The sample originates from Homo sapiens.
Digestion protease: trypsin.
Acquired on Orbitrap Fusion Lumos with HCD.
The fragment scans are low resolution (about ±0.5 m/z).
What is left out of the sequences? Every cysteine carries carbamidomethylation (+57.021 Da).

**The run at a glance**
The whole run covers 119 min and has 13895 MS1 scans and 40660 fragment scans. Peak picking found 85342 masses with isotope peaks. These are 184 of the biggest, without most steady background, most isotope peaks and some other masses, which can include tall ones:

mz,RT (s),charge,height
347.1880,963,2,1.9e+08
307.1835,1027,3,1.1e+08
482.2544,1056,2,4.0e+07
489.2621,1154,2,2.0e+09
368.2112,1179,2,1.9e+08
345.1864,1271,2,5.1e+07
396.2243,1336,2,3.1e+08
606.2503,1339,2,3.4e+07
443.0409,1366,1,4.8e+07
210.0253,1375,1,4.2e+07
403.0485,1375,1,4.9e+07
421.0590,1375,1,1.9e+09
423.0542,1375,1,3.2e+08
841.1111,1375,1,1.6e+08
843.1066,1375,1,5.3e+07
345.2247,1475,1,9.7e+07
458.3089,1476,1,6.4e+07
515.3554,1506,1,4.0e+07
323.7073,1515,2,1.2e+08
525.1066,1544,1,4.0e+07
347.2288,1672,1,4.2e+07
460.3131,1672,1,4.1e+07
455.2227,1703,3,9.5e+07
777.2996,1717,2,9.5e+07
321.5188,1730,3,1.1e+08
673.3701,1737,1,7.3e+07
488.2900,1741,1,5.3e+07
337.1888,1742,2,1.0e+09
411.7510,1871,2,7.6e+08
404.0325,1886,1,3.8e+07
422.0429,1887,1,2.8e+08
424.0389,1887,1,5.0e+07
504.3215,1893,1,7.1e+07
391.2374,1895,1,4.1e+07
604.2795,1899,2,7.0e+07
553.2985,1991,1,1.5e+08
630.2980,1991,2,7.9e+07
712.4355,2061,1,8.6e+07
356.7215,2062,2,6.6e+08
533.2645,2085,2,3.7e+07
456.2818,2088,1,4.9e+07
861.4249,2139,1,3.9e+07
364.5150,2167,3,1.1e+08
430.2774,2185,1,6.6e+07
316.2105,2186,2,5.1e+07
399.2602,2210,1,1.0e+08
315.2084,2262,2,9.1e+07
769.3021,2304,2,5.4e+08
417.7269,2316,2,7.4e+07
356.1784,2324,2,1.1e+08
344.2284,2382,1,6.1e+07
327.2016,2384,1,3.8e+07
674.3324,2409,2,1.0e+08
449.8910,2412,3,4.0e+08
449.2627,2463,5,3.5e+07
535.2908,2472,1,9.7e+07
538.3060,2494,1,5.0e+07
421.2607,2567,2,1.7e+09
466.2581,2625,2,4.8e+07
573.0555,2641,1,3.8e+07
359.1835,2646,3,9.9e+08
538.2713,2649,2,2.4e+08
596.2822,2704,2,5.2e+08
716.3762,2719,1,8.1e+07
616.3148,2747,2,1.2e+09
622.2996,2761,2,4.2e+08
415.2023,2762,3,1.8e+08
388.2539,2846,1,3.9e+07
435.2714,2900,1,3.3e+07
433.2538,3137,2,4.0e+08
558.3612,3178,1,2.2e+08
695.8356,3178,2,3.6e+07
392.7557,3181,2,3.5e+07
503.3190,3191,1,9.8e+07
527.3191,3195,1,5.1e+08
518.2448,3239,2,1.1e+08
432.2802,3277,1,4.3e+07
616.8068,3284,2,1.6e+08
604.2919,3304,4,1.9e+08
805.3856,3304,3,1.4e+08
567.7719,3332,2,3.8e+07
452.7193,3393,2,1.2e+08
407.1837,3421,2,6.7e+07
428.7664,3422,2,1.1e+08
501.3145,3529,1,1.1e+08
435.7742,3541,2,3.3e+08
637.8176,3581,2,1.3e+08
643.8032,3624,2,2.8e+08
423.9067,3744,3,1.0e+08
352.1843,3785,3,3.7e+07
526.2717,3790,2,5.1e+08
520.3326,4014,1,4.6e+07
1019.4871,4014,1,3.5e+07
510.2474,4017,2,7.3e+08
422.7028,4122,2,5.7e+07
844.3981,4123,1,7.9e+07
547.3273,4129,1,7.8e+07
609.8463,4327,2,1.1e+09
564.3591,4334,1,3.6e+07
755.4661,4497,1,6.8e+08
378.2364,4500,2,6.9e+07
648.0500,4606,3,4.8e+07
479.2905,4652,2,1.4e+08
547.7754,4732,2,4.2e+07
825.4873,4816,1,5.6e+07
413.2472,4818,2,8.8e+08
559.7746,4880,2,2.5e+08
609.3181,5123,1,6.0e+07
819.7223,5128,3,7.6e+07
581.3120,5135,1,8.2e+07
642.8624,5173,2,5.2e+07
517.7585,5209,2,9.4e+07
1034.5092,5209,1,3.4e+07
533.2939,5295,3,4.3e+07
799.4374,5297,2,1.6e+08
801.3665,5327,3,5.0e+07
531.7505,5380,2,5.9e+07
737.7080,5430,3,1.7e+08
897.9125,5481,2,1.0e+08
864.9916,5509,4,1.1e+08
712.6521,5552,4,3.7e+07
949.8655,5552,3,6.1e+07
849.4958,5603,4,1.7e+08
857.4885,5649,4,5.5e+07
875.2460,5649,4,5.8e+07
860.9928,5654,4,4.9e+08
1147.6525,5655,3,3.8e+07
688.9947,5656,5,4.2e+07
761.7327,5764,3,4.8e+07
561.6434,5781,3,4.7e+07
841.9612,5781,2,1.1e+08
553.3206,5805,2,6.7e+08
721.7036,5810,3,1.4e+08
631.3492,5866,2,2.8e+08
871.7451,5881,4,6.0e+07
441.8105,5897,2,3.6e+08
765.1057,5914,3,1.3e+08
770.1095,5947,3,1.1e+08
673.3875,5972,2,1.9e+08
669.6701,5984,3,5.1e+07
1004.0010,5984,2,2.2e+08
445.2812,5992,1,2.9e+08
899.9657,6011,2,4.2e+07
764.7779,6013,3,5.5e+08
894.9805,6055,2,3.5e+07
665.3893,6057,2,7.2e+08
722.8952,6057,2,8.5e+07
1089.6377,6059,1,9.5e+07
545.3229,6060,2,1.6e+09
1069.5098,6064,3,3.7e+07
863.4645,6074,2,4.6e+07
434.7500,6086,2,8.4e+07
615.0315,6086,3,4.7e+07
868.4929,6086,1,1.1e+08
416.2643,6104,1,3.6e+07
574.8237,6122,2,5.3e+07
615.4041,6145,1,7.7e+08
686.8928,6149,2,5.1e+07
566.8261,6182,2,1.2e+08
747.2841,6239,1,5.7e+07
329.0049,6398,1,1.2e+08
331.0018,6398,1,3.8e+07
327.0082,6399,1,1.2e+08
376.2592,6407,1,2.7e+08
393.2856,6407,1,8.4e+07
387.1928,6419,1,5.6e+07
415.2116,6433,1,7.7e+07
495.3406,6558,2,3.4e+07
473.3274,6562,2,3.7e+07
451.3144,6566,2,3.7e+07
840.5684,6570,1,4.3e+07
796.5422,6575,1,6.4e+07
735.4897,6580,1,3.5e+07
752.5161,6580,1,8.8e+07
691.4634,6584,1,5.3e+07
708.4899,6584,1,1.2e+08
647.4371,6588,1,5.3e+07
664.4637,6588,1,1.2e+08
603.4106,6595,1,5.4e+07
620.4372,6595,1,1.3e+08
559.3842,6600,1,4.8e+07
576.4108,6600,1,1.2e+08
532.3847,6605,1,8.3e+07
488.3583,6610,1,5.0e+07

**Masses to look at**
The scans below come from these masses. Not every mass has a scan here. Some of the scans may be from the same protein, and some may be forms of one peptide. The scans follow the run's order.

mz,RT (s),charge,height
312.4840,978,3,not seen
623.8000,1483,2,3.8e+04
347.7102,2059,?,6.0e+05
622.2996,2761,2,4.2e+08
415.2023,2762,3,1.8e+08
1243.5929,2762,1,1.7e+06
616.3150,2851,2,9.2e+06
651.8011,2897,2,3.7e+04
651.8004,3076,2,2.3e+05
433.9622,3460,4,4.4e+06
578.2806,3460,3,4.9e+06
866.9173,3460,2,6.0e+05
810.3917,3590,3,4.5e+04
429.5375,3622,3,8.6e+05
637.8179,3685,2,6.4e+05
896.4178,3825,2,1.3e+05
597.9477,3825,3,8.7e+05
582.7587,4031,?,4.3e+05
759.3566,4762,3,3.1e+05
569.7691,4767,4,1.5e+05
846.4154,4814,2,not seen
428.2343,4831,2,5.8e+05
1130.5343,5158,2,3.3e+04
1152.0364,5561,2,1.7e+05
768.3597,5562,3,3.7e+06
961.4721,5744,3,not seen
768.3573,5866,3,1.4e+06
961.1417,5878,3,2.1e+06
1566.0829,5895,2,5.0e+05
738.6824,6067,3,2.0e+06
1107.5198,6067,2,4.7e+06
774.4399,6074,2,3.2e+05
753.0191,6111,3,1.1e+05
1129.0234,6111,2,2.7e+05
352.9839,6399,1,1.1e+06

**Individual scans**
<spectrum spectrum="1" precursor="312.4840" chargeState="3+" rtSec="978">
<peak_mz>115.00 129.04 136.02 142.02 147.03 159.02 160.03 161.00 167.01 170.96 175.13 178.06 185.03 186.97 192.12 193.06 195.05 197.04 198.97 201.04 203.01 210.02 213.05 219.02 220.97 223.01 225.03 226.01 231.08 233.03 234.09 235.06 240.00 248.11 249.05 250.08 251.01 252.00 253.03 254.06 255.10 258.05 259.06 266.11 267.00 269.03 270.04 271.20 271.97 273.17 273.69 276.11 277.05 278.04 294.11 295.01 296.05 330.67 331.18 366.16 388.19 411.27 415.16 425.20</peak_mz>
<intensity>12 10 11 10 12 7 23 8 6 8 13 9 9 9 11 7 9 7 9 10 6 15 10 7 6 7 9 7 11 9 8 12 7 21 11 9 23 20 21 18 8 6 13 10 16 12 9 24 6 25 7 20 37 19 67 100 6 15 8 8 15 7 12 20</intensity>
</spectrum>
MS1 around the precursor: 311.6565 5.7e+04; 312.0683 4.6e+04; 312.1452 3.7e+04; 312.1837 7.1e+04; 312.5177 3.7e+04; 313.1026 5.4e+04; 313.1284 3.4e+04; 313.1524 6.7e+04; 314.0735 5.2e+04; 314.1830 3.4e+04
Rank 1: CDDLTRR
Probability correct: 90%
Ion assignments: 175.13 y1; 248.11 a2; 258.05 b2-H2O; 273.17 y4^2+; 276.11 b2; 294.11 b5-H2O^2+; 330.67 y5^2+; 331.18 y2; 388.19 y6^2+

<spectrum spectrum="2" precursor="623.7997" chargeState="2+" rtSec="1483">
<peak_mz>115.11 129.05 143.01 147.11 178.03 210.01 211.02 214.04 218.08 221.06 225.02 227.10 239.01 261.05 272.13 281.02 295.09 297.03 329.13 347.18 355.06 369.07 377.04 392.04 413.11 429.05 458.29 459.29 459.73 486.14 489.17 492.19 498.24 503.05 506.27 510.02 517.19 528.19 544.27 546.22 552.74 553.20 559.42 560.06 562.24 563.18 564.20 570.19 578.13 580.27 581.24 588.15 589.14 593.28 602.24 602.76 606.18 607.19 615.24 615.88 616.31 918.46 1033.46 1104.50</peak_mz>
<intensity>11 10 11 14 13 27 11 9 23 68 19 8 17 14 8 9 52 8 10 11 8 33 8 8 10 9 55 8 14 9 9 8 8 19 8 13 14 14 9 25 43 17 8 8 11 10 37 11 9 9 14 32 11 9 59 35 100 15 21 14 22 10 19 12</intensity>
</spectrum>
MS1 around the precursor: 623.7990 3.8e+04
Rank 1: (carb)-VADSSKGPDEAK
Probability correct: 85%
Ion assignments: 115.11 a1; 129.05 y1-H2O; 143.01 b1; 147.11 y1; 214.04 b2; 218.08 y2; 329.13 b3; 347.18 y3; 459.73 y9^2+; 503.05 b5; 517.19 y10^2+; 552.74 y11^2+; 559.42 y5; 616.31 y6; 918.46 y9; 1033.46 y10; 1104.50 y11

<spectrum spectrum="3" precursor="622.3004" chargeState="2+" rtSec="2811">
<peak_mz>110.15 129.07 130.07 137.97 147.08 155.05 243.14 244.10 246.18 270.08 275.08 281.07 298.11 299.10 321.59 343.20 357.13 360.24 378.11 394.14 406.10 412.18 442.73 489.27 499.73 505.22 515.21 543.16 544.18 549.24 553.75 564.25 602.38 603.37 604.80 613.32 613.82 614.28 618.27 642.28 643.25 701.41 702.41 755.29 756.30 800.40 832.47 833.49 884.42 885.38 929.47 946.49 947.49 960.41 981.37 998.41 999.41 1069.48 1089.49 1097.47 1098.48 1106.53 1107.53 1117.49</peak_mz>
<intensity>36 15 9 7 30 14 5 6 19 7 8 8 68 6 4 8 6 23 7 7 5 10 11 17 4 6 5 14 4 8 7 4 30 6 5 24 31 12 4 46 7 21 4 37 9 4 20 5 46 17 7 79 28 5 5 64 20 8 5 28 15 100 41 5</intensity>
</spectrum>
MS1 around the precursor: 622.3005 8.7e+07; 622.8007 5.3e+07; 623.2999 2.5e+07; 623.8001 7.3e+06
Rank 1: HCNMVLENVK
Probability correct: 99%
Ion assignments: 129.07 y1-H2O; 147.08 y1; 246.18 y2; 270.08 a2; 281.07 b2-NH3; 298.11 b2; 321.59 b5^2+; 343.20 y3-NH3; 360.24 y3; 394.14 b3-H2O; 412.18 b3; 442.73 b7^2+; 489.27 y4; 499.73 b8^2+; 515.21 a4; 543.16 b4; 544.18 b4 isotope; 549.24 b9^2+; 553.75 y9^2+; 602.38 y5; 603.37 y5 isotope; 613.32 precursor-H2O^2+; 642.28 b5; 643.25 b5 isotope; 701.41 y6; 702.41 y6 isotope; 755.29 b6; 756.30 b6 isotope; 832.47 y7; 833.49 y7 isotope; 884.42 b7; 885.38 b7 isotope; 929.47 y8-NH3; 946.49 y8; 947.49 y8 isotope; 981.37 b8-NH3; 998.41 b8; 999.41 b8 isotope; 1069.48 a9; 1089.49 y9-NH3; 1097.47 b9; 1098.48 b9 isotope; 1106.53 y9; 1107.53 y9 isotope

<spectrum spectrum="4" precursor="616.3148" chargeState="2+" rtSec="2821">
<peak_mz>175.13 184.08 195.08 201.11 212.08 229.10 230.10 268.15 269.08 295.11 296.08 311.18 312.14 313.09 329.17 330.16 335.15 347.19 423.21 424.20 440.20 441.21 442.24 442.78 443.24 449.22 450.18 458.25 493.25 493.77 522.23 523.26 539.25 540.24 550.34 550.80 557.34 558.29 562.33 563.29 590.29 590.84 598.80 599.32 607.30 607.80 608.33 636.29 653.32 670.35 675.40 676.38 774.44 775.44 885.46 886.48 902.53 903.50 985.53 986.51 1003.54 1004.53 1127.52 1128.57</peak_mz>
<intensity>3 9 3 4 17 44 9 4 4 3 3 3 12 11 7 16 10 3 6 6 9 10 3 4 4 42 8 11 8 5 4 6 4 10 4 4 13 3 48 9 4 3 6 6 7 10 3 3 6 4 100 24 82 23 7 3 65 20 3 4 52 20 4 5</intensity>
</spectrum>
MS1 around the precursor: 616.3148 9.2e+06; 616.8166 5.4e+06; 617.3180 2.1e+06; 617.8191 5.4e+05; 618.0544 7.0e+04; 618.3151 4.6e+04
Rank 1: NNTQVLINCR
Probability correct: 99%
Ion assignments: 175.13 y1; 201.11 a2; 212.08 b2-NH3; 229.10 b2; 312.14 b3-H2O; 330.16 b3; 335.15 y2; 440.20 b4-H2O; 441.21 b4-NH3; 442.24 b4-NH3 isotope; 449.22 y3; 450.18 y3 isotope; 458.25 b4; 539.25 b5-H2O; 540.24 b5-NH3; 557.34 b5; 558.29 b5 isotope; 562.33 y4; 563.29 y4 isotope; 607.30 precursor-H2O^2+; 653.32 b6-NH3; 670.35 b6; 675.40 y5; 676.38 y5 isotope; 774.44 y6; 775.44 y6 isotope; 885.46 y7-NH3; 886.48 y7-NH3 isotope; 902.53 y7; 903.50 y7 isotope; 985.53 y8-H2O; 986.51 y8-NH3; 1003.54 y8; 1004.53 y8 isotope

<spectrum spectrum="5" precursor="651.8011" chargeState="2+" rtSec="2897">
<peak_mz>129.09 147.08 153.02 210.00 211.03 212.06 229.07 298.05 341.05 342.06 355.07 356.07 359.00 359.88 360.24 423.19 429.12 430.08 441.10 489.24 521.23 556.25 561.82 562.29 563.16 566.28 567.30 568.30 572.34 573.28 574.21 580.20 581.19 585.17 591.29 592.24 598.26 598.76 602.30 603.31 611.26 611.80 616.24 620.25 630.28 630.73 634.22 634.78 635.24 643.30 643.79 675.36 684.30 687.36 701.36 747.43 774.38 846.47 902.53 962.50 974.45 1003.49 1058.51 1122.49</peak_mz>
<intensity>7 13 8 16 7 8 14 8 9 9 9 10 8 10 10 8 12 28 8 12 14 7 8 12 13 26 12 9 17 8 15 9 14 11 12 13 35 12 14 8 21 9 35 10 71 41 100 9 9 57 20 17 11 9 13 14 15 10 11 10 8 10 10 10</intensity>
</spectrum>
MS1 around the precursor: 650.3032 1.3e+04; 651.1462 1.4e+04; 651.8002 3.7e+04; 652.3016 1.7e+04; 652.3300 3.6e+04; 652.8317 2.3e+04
Against scan 3, this peptide measures about 59.00 Da heavier. Recurring here: that scan's y1, y3, y4, y5 and y6.
Rank 1: (carb)-HCNM(ox)VLENVK
Probability correct: 90%
Ion assignments: 129.09 y1-H2O; 147.08 y1; 153.02 a1; 341.05 b2; 360.24 y3; 489.24 y4; 561.82 y9^2+; 574.21 a4; 585.17 b4-NH3; 602.30 y5; 701.36 y6; 962.50 y8; 1122.49 y9

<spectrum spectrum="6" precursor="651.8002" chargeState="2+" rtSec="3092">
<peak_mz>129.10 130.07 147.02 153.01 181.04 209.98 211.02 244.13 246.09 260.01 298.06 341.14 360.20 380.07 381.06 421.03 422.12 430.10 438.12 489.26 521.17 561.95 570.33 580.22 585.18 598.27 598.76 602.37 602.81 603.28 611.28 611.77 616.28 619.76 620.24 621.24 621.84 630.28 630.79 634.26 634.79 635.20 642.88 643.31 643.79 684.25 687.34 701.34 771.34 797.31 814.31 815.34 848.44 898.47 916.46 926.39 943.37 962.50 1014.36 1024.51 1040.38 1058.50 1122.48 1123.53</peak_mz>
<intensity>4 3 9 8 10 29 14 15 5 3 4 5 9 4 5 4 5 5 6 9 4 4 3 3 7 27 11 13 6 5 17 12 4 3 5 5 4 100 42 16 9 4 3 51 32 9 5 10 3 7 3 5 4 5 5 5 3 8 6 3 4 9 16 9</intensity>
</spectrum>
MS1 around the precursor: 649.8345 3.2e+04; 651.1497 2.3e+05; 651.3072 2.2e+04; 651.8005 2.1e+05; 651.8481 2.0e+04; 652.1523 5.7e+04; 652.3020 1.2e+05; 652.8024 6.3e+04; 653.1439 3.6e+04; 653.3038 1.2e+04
Same precursor as scan 5, but 3 min later. Recurring here: that scan's y1, y3, y4, y5, y6, y8, y9 and y9^2+.
Rank 1: (carb)-HCNM(ox)VLENVK
Probability correct: 90%
Ion assignments: 129.10 y1-H2O; 147.02 y1; 153.01 a1; 181.04 b1; 246.09 y2; 341.14 b2; 360.20 y3; 438.12 b3-NH3; 489.26 y4; 561.95 y9^2+; 585.18 b4-NH3; 602.37 y5; 642.88 precursor-H2O^2+; 684.25 b5-NH3; 701.34 y6; 797.31 b6-NH3; 814.31 b6; 848.44 y7; 926.39 b7-NH3; 943.37 b7; 962.50 y8; 1040.38 b8-NH3; 1122.48 y9; 1123.53 y9 isotope

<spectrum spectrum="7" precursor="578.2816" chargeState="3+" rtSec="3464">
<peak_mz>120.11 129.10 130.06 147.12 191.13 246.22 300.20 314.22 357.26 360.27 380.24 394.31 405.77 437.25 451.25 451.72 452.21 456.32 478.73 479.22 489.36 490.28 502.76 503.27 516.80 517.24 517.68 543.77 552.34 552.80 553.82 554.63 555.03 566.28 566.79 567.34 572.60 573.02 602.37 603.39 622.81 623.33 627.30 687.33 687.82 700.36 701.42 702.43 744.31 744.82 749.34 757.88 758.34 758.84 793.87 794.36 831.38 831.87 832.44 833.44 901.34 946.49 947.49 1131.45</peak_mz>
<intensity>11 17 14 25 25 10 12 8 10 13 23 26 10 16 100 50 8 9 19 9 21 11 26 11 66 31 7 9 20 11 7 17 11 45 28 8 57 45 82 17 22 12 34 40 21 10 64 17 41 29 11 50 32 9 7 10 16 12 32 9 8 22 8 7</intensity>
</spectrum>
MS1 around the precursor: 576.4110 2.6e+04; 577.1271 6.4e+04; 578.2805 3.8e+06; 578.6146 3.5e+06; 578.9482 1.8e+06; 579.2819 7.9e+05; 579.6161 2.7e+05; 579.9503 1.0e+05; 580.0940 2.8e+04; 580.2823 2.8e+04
Relative to scan 3, this peptide measures about 489.24 Da heavier. The peaks in common include that scan's y1, y2, y3, y4, y5, y6, y7 and y8. Moved by the same mass, divided by the ion's charge: that scan's b3 to 901.34 (b7 here), b5 to 1131.45 (b9 here), b5^2+ to 566.28 (b9^2+ here), b7^2+ to 687.33 (b11^2+ here), b8^2+ to 744.31 (b12^2+ here).
Rank 1: AFDRHCNMVLENVK
Probability correct: 99%
Ion assignments: 120.11 imm(F); 129.10 y1-H2O; 147.12 y1; 191.13 a2; 246.22 y2; 314.22 b5^2+; 360.27 y3; 394.31 b6^2+; 451.25 b7^2+; 489.36 y4; 516.80 b8^2+; 554.63 y13^3+; 566.28 b9^2+; 572.60 precursor-H2O^3+; 602.37 y5; 603.39 y5 isotope; 627.30 b5; 687.33 b11^2+; 700.36 y11^2+; 701.42 y6; 702.43 y6 isotope; 744.31 b12^2+; 757.88 y12^2+; 794.36 b13^2+; 831.38 y13^2+; 832.44 y7; 833.44 y7 isotope; 901.34 b7; 946.49 y8; 947.49 y8 isotope; 1131.45 b9

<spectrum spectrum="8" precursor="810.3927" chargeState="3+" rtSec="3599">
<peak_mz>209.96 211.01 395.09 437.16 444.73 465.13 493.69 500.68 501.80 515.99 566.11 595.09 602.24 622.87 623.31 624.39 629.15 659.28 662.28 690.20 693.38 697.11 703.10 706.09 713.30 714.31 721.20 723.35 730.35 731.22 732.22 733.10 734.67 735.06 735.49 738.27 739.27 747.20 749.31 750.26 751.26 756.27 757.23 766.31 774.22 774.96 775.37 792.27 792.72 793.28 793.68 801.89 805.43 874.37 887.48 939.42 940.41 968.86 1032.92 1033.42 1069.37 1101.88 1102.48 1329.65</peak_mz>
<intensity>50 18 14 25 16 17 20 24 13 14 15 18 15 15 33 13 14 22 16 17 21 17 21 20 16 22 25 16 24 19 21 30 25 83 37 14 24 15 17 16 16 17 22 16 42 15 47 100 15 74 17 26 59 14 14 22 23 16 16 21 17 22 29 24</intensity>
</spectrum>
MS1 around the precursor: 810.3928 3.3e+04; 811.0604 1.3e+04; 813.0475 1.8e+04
Rank 1: SSVNNYYTLETERPLDRESR
Probability correct: 55%
Ion assignments: 662.28 y5; 775.37 y6; 801.89 y13^2+

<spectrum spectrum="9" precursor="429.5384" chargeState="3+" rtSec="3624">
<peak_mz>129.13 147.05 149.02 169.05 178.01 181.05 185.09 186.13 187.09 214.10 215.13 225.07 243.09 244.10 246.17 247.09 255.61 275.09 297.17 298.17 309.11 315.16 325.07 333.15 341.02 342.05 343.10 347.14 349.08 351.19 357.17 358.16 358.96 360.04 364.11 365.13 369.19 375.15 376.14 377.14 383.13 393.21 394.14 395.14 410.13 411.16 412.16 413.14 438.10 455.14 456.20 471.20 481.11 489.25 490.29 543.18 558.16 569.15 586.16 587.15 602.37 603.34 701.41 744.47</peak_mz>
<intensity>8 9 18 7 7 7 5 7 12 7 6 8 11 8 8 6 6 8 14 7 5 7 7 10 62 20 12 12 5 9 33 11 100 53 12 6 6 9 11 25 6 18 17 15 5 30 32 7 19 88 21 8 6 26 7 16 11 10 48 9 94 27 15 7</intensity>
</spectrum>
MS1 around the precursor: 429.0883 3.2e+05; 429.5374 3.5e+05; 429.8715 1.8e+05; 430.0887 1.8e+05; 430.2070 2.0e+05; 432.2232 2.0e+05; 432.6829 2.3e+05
Relative to scan 6, this peptide measures about 15.99 Da lighter. The peaks in common include scan 6's b1, b2, y1, y2, y4, y5 and y6.
Rank 1: (carb)-HCNMVLENVK
Probability correct: 85%
Ion assignments: 129.13 y1-H2O; 147.05 y1; 181.05 b1; 246.17 y2; 341.02 b2; 351.19 y6^2+; 438.10 b3-NH3; 455.14 b3; 456.20 b3 isotope; 471.20 y4-H2O; 489.25 y4; 490.29 y4 isotope; 558.16 a4; 569.15 b4-NH3; 586.16 b4; 587.15 b4 isotope; 602.37 y5; 603.34 y5 isotope; 701.41 y6

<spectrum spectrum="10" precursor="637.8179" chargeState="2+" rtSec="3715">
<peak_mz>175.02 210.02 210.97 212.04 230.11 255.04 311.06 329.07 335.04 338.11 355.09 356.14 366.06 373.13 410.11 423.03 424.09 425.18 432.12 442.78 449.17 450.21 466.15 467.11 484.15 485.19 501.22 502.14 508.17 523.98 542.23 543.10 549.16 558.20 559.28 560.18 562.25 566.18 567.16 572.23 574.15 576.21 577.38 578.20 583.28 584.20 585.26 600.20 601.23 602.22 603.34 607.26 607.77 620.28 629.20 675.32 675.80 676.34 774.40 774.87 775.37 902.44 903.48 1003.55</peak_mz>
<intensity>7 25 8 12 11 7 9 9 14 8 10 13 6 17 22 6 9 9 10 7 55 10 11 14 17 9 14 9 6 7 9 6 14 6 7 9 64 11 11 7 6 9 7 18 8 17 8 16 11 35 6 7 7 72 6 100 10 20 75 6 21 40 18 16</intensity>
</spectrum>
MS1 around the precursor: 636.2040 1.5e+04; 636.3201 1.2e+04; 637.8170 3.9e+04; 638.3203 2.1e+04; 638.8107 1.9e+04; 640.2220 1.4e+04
Relative to scan 4, this peptide measures about 43.01 Da heavier. Shared peaks include that scan's y1, y2, y3, y4, y5, y6, y7 and y8. Moved by the same mass: that scan's b3 to 373.13, b4 to 501.22, b5 to 600.20.
Rank 1: (carb)-NNTQVLINCR
Probability correct: 80%
Ion assignments: 175.02 y1; 255.04 b2-NH3; 335.04 y2; 338.11 y5^2+; 355.09 b3-H2O; 356.14 b3-NH3; 373.13 b3; 432.12 y3-NH3; 449.17 y3; 450.21 y3 isotope; 484.15 b4-NH3; 501.22 b4; 559.28 y9^2+; 562.25 y4; 572.23 a5; 583.28 b5-NH3; 600.20 b5; 675.32 y5; 774.40 y6; 902.44 y7; 903.48 y7 isotope; 1003.55 y8

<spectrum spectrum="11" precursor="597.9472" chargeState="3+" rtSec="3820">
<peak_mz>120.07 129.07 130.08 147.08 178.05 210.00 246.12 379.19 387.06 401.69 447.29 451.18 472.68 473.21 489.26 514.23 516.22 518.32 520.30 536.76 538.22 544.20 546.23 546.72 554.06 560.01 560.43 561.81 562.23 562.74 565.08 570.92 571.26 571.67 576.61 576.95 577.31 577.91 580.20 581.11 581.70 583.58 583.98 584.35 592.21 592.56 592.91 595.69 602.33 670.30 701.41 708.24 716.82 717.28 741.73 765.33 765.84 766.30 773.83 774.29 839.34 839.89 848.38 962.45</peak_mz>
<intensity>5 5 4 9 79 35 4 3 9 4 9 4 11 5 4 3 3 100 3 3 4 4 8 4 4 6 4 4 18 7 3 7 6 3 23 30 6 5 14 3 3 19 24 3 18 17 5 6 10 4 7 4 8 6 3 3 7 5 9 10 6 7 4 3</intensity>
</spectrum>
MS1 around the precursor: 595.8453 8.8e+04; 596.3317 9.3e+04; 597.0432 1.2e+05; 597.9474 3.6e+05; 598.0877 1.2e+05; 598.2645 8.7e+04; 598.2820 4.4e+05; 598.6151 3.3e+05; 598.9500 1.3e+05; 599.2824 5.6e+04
Against scan 5, the neutral mass is about 489.23 Da heavier. The peaks in common include scan 5's y1, y4, y5, y6, y8 and y9^2+.
Rank 1: (carb)-AFDRHCNM(ox)VLENVK
Probability correct: 85%
Ion assignments: 120.07 imm(F); 129.07 y1-H2O; 147.08 y1; 246.12 y2; 489.26 y4; 546.23 b8^2+; 562.23 y9^2+; 592.21 precursor-H2O^3+; 595.69 b9^2+; 602.33 y5; 670.30 b5; 701.41 y6; 716.82 b11^2+; 774.29 b12^2+; 839.34 y13^2+; 848.38 y7; 962.45 y8

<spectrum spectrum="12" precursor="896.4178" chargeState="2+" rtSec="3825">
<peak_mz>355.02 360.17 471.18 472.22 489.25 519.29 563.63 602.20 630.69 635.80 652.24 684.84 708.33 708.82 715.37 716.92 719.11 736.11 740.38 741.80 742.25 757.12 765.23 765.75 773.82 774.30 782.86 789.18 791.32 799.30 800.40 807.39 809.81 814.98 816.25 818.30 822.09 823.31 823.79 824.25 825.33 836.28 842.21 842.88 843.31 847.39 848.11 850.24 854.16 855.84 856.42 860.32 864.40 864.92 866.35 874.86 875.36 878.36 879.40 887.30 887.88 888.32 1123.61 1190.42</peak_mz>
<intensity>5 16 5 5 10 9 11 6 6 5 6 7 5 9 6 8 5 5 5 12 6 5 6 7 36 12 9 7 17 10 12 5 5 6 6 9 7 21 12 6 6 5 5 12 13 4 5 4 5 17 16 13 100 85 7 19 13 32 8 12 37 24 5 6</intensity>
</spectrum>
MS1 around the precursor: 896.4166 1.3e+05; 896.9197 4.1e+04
Same neutral mass as scan 11, at another charge and at about the same time. Recurring here: that scan's b11^2+, b12^2+, y4 and y5.
Rank 1: (carb)-AFDRHCNM(ox)VLENVK
Probability correct: 75%
Ion assignments: 360.17 y3; 471.18 y4-H2O; 489.25 y4; 602.20 y5; 716.92 b11^2+; 773.82 b12^2+; 887.88 precursor-H2O^2+; 1190.42 b9

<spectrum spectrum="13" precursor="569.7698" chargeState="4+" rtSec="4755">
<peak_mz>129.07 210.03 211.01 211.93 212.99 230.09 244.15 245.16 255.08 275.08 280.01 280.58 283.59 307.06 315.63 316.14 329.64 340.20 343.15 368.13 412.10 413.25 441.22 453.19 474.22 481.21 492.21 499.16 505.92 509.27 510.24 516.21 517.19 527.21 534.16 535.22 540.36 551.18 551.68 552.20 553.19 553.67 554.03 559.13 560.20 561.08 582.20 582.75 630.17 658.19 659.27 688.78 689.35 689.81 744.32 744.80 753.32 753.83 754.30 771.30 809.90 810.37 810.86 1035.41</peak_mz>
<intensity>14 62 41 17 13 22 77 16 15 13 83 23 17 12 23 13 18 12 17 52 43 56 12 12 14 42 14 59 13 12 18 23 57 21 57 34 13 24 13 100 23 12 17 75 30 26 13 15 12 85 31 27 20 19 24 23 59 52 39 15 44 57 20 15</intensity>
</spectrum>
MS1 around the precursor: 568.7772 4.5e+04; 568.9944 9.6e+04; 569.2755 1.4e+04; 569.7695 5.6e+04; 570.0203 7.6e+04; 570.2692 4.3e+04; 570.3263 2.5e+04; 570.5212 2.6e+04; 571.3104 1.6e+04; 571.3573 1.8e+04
Rank 1: HCNM(ox)VLENVKEM(ox)WTEVPK
Probability correct: 98%
Ion assignments: 129.07 y1-H2O; 244.15 y2; 280.01 b4^2+ or b2-H2O; 329.64 b5^2+; 343.15 y3; 412.10 b3; 540.36 y13^3+; 559.13 b4; 560.20 b4 isotope; 582.75 y9^2+; 630.17 a5; 658.19 b5; 659.27 b5 isotope; 688.78 y11^2+; 753.32 y12^2+; 771.30 b6; 810.37 y13^2+; 1035.41 y8

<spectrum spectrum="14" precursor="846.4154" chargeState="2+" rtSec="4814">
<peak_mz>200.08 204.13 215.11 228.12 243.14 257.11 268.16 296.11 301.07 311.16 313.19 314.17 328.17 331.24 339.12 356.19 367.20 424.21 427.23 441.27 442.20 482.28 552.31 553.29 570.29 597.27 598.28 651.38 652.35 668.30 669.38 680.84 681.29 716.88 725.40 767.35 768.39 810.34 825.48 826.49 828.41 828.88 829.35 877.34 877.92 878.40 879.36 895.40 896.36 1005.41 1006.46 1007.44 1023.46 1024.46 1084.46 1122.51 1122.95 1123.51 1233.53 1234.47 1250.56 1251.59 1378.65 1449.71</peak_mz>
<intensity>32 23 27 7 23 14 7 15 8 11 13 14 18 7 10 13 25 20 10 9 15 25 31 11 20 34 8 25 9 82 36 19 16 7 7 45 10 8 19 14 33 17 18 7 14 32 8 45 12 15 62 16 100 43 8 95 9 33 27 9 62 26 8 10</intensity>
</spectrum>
Rank 1: ELAQQVQQVADDYGK
Probability correct: 99%
Ion assignments: 204.13 y2; 215.11 a2; 243.14 b2; 296.11 b3-H2O; 314.17 b3; 367.20 y3; 424.21 b4-H2O; 442.20 b4; 482.28 y4; 552.31 b5-H2O; 570.29 b5; 597.27 y5; 598.28 y5 isotope; 651.38 b6-H2O; 668.30 y6; 680.84 y12-H2O^2+; 725.40 y13^2+; 767.35 y7; 768.39 y7 isotope; 877.34 y8-H2O; 878.40 y8-NH3; 879.36 y8-NH3 isotope; 895.40 y8; 896.36 y8 isotope; 1006.46 y9-NH3 or b9-H2O; 1023.46 y9; 1122.51 y10; 1233.53 y11-NH3; 1234.47 y11-NH3 isotope; 1250.56 y11; 1251.59 y11 isotope; 1378.65 y12; 1449.71 y13

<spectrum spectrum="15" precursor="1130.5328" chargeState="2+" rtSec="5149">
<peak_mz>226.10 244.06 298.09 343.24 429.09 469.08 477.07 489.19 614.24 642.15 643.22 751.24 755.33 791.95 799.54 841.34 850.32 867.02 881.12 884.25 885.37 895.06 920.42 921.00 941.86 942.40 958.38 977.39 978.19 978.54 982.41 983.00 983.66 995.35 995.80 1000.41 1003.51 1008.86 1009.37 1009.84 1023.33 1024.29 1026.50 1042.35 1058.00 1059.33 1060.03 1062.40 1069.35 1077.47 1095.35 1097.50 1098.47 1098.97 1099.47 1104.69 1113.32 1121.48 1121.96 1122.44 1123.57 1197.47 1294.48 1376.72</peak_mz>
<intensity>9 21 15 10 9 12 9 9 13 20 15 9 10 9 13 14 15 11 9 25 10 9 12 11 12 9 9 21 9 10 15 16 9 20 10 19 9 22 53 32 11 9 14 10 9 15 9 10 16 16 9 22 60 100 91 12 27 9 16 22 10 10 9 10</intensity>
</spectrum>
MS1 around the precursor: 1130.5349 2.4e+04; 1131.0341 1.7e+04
Compared with scan 13, the neutral mass is about 16.00 Da lighter. Shared peaks include scan 13's y2 and y3. Moved by the same mass: that scan's b5 to 642.15, b6 to 755.33.
Rank 1: HCNMVLENVKEM(ox)WTEVPK
Probability correct: 98%
Ion assignments: 226.10 y2-H2O; 244.06 y2; 298.09 b2; 343.24 y3; 614.24 a5; 642.15 b5; 755.33 b6; 884.25 b7; 885.37 b7 isotope; 1009.37 b16^2+; 1097.50 b9; 1121.48 precursor-H2O^2+; 1197.47 a10; 1376.72 y11

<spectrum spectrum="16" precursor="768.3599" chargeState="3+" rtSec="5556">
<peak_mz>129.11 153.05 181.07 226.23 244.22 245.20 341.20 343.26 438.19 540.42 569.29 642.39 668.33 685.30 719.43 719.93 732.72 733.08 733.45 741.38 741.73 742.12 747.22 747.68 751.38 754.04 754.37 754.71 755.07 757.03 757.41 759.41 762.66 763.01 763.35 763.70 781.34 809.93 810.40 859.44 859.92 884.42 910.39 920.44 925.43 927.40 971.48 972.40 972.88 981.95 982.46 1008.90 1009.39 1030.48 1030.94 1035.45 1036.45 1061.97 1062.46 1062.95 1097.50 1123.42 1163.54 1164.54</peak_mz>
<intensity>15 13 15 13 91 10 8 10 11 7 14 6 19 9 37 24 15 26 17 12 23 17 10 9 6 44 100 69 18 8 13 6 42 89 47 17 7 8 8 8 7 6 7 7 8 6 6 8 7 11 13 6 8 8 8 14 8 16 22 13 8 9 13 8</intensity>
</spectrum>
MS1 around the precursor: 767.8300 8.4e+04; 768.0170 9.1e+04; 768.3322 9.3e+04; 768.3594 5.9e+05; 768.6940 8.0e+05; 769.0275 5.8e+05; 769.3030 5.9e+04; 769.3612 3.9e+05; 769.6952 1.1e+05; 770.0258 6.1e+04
Against scan 13, the neutral mass is about 27.01 Da heavier. The peaks in common include scan 13's y2, y3, y8, y13^2+ and y13^3+. Moved by the same mass: that scan's b5 to 685.30.
Rank 1: (carb)-HCNMVLENVKEM(ox)WTEVPK
Probability correct: 80%
Ion assignments: 129.11 y1-H2O; 153.05 a1; 181.07 b1; 226.23 y2-H2O; 244.22 y2; 341.20 b2; 343.26 y3; 438.19 b3-NH3; 540.42 y13^3+; 685.30 b5; 719.93 b17^3+; 741.38 y6-H2O; 759.41 y6; 762.66 precursor-H2O^3+; 781.34 b6-NH3; 809.93 y13^2+; 859.44 y14^2+; 910.39 b7-NH3; 925.43 y15^2+; 927.40 b7; 982.46 y16^2+; 1030.48 b16^2+; 1035.45 y8; 1036.45 y8 isotope; 1062.46 y17^2+; 1163.54 y9; 1164.54 y9 isotope

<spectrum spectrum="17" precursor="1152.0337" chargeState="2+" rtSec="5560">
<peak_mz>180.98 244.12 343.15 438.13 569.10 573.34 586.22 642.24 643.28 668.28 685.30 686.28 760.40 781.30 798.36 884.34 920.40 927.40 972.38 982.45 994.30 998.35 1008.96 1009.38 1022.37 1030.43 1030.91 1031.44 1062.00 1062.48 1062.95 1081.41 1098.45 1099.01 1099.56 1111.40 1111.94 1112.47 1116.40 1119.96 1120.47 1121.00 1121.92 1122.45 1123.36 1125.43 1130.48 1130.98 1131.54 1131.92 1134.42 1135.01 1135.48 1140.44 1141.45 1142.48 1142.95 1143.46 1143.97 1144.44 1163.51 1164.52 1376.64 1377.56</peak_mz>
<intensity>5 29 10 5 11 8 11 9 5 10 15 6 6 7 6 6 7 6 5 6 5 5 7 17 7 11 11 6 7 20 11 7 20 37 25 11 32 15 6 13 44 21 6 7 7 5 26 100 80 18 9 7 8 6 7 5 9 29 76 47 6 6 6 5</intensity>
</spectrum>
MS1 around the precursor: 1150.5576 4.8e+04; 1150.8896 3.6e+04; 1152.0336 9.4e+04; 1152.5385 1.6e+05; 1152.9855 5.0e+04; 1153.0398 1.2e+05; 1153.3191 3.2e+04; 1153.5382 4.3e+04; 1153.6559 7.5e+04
Relative to scan 13, the neutral mass is about 27.00 Da heavier. Shared peaks include that scan's y2 and y3. Shifted by that mass: scan 13's b4 to 586.22, b5 to 685.30, b6 to 798.36.
Rank 1: (carb)-HCNMVLENVKEM(ox)WTEVPK
Probability correct: 85%
Ion assignments: 180.98 b1; 244.12 y2; 343.15 y3; 438.13 b3-NH3; 569.10 b4-NH3; 573.34 y5; 586.22 b4; 668.28 b5-NH3; 685.30 b5; 686.28 b5 isotope; 781.30 b6-NH3; 798.36 b6; 927.40 b7; 1030.43 b16^2+; 1062.48 y17^2+; 1112.47 a9; 1122.45 b9-H2O; 1140.44 b9; 1142.95 precursor-H2O^2+; 1143.97 precursor-NH3^2+; 1163.51 y9; 1376.64 y11; 1377.56 y11 isotope

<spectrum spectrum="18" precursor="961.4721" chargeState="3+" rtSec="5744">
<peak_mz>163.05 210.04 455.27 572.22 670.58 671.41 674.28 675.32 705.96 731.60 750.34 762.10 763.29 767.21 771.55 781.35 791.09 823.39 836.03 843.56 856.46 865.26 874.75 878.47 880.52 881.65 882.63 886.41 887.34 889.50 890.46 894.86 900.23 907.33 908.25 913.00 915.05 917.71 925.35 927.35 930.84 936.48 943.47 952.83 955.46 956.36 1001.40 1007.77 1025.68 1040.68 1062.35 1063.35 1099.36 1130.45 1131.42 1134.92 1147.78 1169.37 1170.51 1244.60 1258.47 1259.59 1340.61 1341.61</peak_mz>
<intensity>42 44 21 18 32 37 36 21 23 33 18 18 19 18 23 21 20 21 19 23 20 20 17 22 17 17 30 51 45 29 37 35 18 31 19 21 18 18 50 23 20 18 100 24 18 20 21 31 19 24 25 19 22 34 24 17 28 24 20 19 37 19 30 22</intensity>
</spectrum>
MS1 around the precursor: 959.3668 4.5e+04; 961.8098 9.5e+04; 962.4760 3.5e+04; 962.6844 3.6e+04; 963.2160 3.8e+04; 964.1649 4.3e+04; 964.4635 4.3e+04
Rank 1: VKVWGNVGTVEWADPIEDPDPEVMAK as its M+1 isotope
Probability correct: 30%
Close rivals: VKVWGN(deam)VGTVEWADPIEDPDPEVMAK, 10%
Ion assignments for the leading candidate: 674.28 y6; 771.55 b14^2+; 823.39 b8-NH3; 886.41 y8; 955.46 precursor-H2O^3+; 1001.40 y9; 1040.68 b10; 1099.36 y20^2+; 1130.45 y10; 1131.42 y10 isotope; 1340.61 y12; 1341.61 y12 isotope

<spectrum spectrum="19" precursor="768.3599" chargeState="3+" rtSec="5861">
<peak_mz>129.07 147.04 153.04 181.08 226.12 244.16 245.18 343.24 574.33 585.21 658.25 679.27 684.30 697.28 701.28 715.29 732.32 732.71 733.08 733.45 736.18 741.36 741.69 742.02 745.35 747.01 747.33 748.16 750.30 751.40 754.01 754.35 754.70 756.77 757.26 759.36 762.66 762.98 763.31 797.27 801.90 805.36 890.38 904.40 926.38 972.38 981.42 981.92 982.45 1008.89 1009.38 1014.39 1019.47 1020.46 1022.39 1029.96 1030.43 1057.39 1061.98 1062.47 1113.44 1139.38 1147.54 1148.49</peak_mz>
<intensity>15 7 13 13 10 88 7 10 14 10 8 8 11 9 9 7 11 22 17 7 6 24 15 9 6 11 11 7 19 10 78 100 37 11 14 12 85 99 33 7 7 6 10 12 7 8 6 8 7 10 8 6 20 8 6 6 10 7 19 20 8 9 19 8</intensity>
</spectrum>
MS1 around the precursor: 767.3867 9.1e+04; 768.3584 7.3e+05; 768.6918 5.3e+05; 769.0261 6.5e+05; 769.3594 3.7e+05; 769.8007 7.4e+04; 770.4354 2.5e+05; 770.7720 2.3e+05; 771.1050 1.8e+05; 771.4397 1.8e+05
Same neutral mass as scan 17, at another charge, but 5 min later. A modification may sit on another residue here, which would move the fragments between the two sites. Shared peaks include scan 17's b1, b16^2+, y2, y3 and y17^2+.
Rank 1: (carb)-HCNM(ox)VLENVKEMWTEVPK
Probability correct: 85%
Ion assignments: 129.07 y1-H2O; 147.04 y1; 153.04 a1; 181.08 b1; 226.12 y2-H2O; 244.16 y2; 343.24 y3; 574.33 y9^2+; 585.21 b4-NH3; 684.30 b5-NH3; 701.28 b5; 741.36 y6-H2O; 745.35 y12^2+; 759.36 y6; 762.66 precursor-H2O^3+; 797.27 b6-NH3; 801.90 y13^2+; 890.38 y7; 926.38 b7-NH3; 981.42 b15^2+; 981.92 y16^2+; 1019.47 y8; 1020.46 y8 isotope; 1030.43 b16^2+; 1057.39 b8; 1062.47 y17^2+; 1147.54 y9; 1148.49 y9 isotope

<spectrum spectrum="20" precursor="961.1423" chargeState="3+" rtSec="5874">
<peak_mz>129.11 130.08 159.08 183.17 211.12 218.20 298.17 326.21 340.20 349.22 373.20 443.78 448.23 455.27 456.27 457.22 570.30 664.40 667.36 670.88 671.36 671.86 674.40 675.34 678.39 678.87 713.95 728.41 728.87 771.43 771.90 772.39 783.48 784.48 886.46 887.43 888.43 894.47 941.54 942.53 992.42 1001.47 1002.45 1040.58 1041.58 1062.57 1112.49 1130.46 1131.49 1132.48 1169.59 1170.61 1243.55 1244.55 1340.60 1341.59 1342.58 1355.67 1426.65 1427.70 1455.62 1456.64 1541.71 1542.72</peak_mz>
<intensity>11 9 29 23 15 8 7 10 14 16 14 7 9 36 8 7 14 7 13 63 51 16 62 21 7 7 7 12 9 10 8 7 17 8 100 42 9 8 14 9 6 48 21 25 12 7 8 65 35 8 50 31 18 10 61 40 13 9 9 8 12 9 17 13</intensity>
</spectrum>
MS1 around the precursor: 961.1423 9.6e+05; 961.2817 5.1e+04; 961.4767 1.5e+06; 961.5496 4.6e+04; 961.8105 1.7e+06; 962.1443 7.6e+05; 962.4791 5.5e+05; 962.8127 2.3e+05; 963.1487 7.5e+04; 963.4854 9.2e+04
Rank 1: VKVWGNVGTVEWADPIEDPDPEVMAK
Probability correct: 99%
Ion assignments: 129.11 y1-H2O; 159.08 imm(W); 211.12 b2-NH3; 218.20 y2; 349.22 y3; 443.78 y8^2+; 448.23 y4; 570.30 b5; 667.36 b6-NH3; 670.88 y12^2+; 674.40 y6; 675.34 y6 isotope; 678.39 b12^2+; 713.95 b13^2+; 728.41 y13^2+; 771.43 b14^2+ or y7-H2O; 783.48 b7; 784.48 b7 isotope; 886.46 y8; 887.43 y8 isotope; 941.54 b9; 942.53 b9 isotope; 1001.47 y9; 1002.45 y9 isotope; 1040.58 b10; 1041.58 b10 isotope; 1112.49 y10-H2O; 1130.46 y10; 1131.49 y10 isotope; 1169.59 b11; 1170.61 b11 isotope; 1243.55 y11; 1244.55 y11 isotope; 1340.60 y12; 1341.59 y12 isotope; 1355.67 b12; 1426.65 b13; 1427.70 b13 isotope; 1455.62 y13; 1456.64 y13 isotope; 1541.71 b14; 1542.72 b14 isotope

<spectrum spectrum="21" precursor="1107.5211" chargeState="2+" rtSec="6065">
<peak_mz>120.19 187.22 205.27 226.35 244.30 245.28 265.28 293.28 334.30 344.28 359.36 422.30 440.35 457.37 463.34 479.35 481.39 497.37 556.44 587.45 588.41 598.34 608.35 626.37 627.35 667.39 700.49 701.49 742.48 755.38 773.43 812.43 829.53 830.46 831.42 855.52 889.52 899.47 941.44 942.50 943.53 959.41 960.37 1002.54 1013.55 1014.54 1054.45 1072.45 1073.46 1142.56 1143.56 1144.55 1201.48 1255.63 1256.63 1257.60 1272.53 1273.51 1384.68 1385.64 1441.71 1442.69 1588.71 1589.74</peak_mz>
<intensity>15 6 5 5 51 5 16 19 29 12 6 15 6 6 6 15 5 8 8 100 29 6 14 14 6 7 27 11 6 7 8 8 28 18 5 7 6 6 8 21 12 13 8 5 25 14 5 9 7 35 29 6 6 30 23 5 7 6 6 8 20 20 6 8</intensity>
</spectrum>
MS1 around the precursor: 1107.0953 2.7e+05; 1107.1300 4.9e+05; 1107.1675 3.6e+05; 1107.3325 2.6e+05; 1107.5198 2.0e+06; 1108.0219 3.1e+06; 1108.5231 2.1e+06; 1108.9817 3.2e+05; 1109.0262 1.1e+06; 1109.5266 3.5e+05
Rank 1: EYFGEFGEIEAIELPMDPK
Probability correct: 99%
Ion assignments: 120.19 imm(F); 226.35 y2-H2O; 244.30 y2; 265.28 a2; 293.28 b2; 359.36 y3; 422.30 b3-H2O; 440.35 b3; 479.35 b4-H2O; 497.37 b4; 587.45 y5; 588.41 y5 isotope; 598.34 a5; 608.35 b5-H2O; 626.37 b5; 627.35 b5 isotope; 700.49 y6; 701.49 y6 isotope; 755.38 b6-H2O; 773.43 b6; 829.53 y7; 941.44 b8-H2O; 942.50 y8; 943.53 y8 isotope; 959.41 b8; 960.37 b8 isotope; 1013.55 y9; 1014.54 y9 isotope; 1054.45 b9-H2O; 1072.45 b9; 1073.46 b9 isotope; 1142.56 y10; 1143.56 y10 isotope; 1201.48 b10; 1255.63 y11; 1256.63 y11 isotope; 1272.53 b11; 1273.51 b11 isotope; 1384.68 y12; 1385.64 b12; 1441.71 y13; 1442.69 y13 isotope; 1588.71 y14

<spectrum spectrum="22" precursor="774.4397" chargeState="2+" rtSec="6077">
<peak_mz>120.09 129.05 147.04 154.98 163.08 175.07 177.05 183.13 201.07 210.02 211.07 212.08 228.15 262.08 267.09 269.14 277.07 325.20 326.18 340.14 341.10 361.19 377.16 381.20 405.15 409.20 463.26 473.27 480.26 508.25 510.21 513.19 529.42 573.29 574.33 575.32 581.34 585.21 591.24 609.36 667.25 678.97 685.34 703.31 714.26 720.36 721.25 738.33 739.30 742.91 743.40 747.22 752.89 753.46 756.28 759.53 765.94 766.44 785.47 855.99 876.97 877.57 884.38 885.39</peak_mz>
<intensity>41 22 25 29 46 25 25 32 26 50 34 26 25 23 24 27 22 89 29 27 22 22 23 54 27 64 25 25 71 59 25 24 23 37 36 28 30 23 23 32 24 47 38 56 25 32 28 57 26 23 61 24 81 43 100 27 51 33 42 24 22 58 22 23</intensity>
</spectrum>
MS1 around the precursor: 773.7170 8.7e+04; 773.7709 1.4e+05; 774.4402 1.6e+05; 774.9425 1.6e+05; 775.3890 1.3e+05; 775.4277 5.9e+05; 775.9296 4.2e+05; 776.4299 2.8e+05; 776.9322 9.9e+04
Rank 1: no peptide assigned

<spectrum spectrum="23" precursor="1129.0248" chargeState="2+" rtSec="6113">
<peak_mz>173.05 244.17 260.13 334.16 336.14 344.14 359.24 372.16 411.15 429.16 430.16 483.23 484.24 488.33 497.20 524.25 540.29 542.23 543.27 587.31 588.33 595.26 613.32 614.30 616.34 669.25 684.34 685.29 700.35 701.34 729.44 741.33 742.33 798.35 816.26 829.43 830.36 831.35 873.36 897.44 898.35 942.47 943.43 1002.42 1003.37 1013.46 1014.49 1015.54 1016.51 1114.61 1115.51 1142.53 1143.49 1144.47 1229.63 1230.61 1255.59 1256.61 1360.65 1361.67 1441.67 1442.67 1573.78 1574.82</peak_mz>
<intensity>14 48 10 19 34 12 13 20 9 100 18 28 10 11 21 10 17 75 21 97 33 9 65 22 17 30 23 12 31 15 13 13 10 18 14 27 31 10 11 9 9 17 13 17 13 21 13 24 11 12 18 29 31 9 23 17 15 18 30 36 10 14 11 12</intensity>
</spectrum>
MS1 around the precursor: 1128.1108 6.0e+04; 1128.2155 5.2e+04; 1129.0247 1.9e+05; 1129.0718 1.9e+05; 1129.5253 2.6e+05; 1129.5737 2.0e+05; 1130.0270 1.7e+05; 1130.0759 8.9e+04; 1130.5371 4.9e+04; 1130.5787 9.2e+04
Against scan 21, this peptide measures about 43.01 Da heavier. The peaks in common include scan 21's y5, y6, y7, y8, y9, y10, y11 and y13. Shifted by that mass: scan 21's b2 to 336.14, b3 to 483.23, b4 to 540.29, b5 to 669.25, b6 to 816.26.
Rank 1: (carb)-EYFGEFGEIEAIELPMDPK
Probability correct: 90%
Ion assignments: 173.05 b1; 244.17 y2; 336.14 b2; 359.24 y3; 483.23 b3; 484.24 b3 isotope; 540.29 b4; 587.31 y5; 588.33 y5 isotope; 669.25 b5; 700.35 y6; 701.34 y6 isotope; 798.35 b6-H2O; 816.26 b6; 829.43 y7; 873.36 b7; 942.47 y8; 943.43 y8 isotope; 1002.42 b8; 1003.37 b8 isotope; 1013.46 y9; 1014.49 y9 isotope; 1115.51 b9; 1142.53 y10; 1255.59 y11; 1441.67 y13

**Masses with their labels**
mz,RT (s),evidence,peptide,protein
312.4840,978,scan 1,CDDLTRR,DDX17
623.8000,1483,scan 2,(carb)-VADSSKGPDEAK,SYNCRIP
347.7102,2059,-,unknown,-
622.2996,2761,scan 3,HCNMVLENVK,SNRPD2
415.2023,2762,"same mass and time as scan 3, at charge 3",HCNMVLENVK,SNRPD2
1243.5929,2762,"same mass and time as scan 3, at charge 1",HCNMVLENVK,SNRPD2
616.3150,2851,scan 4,NNTQVLINCR,SNRPD2
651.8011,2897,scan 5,(carb)-HCNM(ox)VLENVK,SNRPD2
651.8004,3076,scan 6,(carb)-HCNM(ox)VLENVK,SNRPD2
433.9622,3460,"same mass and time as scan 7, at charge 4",AFDRHCNMVLENVK,SNRPD2
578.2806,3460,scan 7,AFDRHCNMVLENVK,SNRPD2
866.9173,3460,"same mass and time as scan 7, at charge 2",AFDRHCNMVLENVK,SNRPD2
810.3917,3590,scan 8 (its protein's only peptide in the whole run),SSVNNYYTLETERPLDRESR (uncertain),"PCDHB12, if the peptide is right (rests on one peptide)"
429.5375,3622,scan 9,(carb)-HCNMVLENVK,SNRPD2
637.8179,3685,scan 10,(carb)-NNTQVLINCR (uncertain),"SNRPD2, if the peptide is right"
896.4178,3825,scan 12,(carb)-AFDRHCNM(ox)VLENVK (uncertain),"SNRPD2, if the peptide is right"
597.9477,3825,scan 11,(carb)-AFDRHCNM(ox)VLENVK,SNRPD2
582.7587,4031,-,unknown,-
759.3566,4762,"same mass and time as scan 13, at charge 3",HCNM(ox)VLENVKEM(ox)WTEVPK,SNRPD2
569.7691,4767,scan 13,HCNM(ox)VLENVKEM(ox)WTEVPK,SNRPD2
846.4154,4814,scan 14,ELAQQVQQVADDYGK,DDX17
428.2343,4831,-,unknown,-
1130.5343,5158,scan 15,HCNMVLENVKEM(ox)WTEVPK,SNRPD2
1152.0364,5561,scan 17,(carb)-HCNMVLENVKEM(ox)WTEVPK,SNRPD2
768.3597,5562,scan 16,(carb)-HCNMVLENVKEM(ox)WTEVPK (uncertain),"SNRPD2, if the peptide is right"
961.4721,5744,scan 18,VKVWGNVGTVEWADPIEDPDPEVMAK as its M+1 isotope (only a guess),"SYNCRIP, if the peptide is right"
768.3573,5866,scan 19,(carb)-HCNM(ox)VLENVKEMWTEVPK,SNRPD2
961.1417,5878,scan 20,VKVWGNVGTVEWADPIEDPDPEVMAK,SYNCRIP
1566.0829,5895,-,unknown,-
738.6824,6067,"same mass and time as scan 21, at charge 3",EYFGEFGEIEAIELPMDPK,HNRNPAB (or a close relative)
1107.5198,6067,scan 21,EYFGEFGEIEAIELPMDPK,HNRNPAB (or a close relative)
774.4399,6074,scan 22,unknown,-
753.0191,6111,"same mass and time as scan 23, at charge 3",(carb)-EYFGEFGEIEAIELPMDPK,HNRNPAB (or a close relative)
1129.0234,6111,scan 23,(carb)-EYFGEFGEIEAIELPMDPK,HNRNPAB (or a close relative)
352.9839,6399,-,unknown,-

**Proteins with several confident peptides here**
- Scans 1 and 14: 2 peptides of Probable ATP-dependent RNA helicase DDX17 (DDX17, Q92841). These scans cover residues 255-269 and 431-437 of its 729 residues.
- Scans 2 and 20: 2 peptides of Heterogeneous nuclear ribonucleoprotein Q (SYNCRIP, O60506). These scans cover residues 112-123 and 311-336 of its 623 residues. Scan 18 may belong here too.
- Scans 3, 4, 5, 6, 7, 9, 11, 13, 15, 17 and 19: 4 peptides of Small nuclear ribonucleoprotein Sm D2 (SNRPD2, P62316). These scans cover residues 38-47 and 58-79 of its 118 residues. Scans 10, 12 and 16 may belong here too.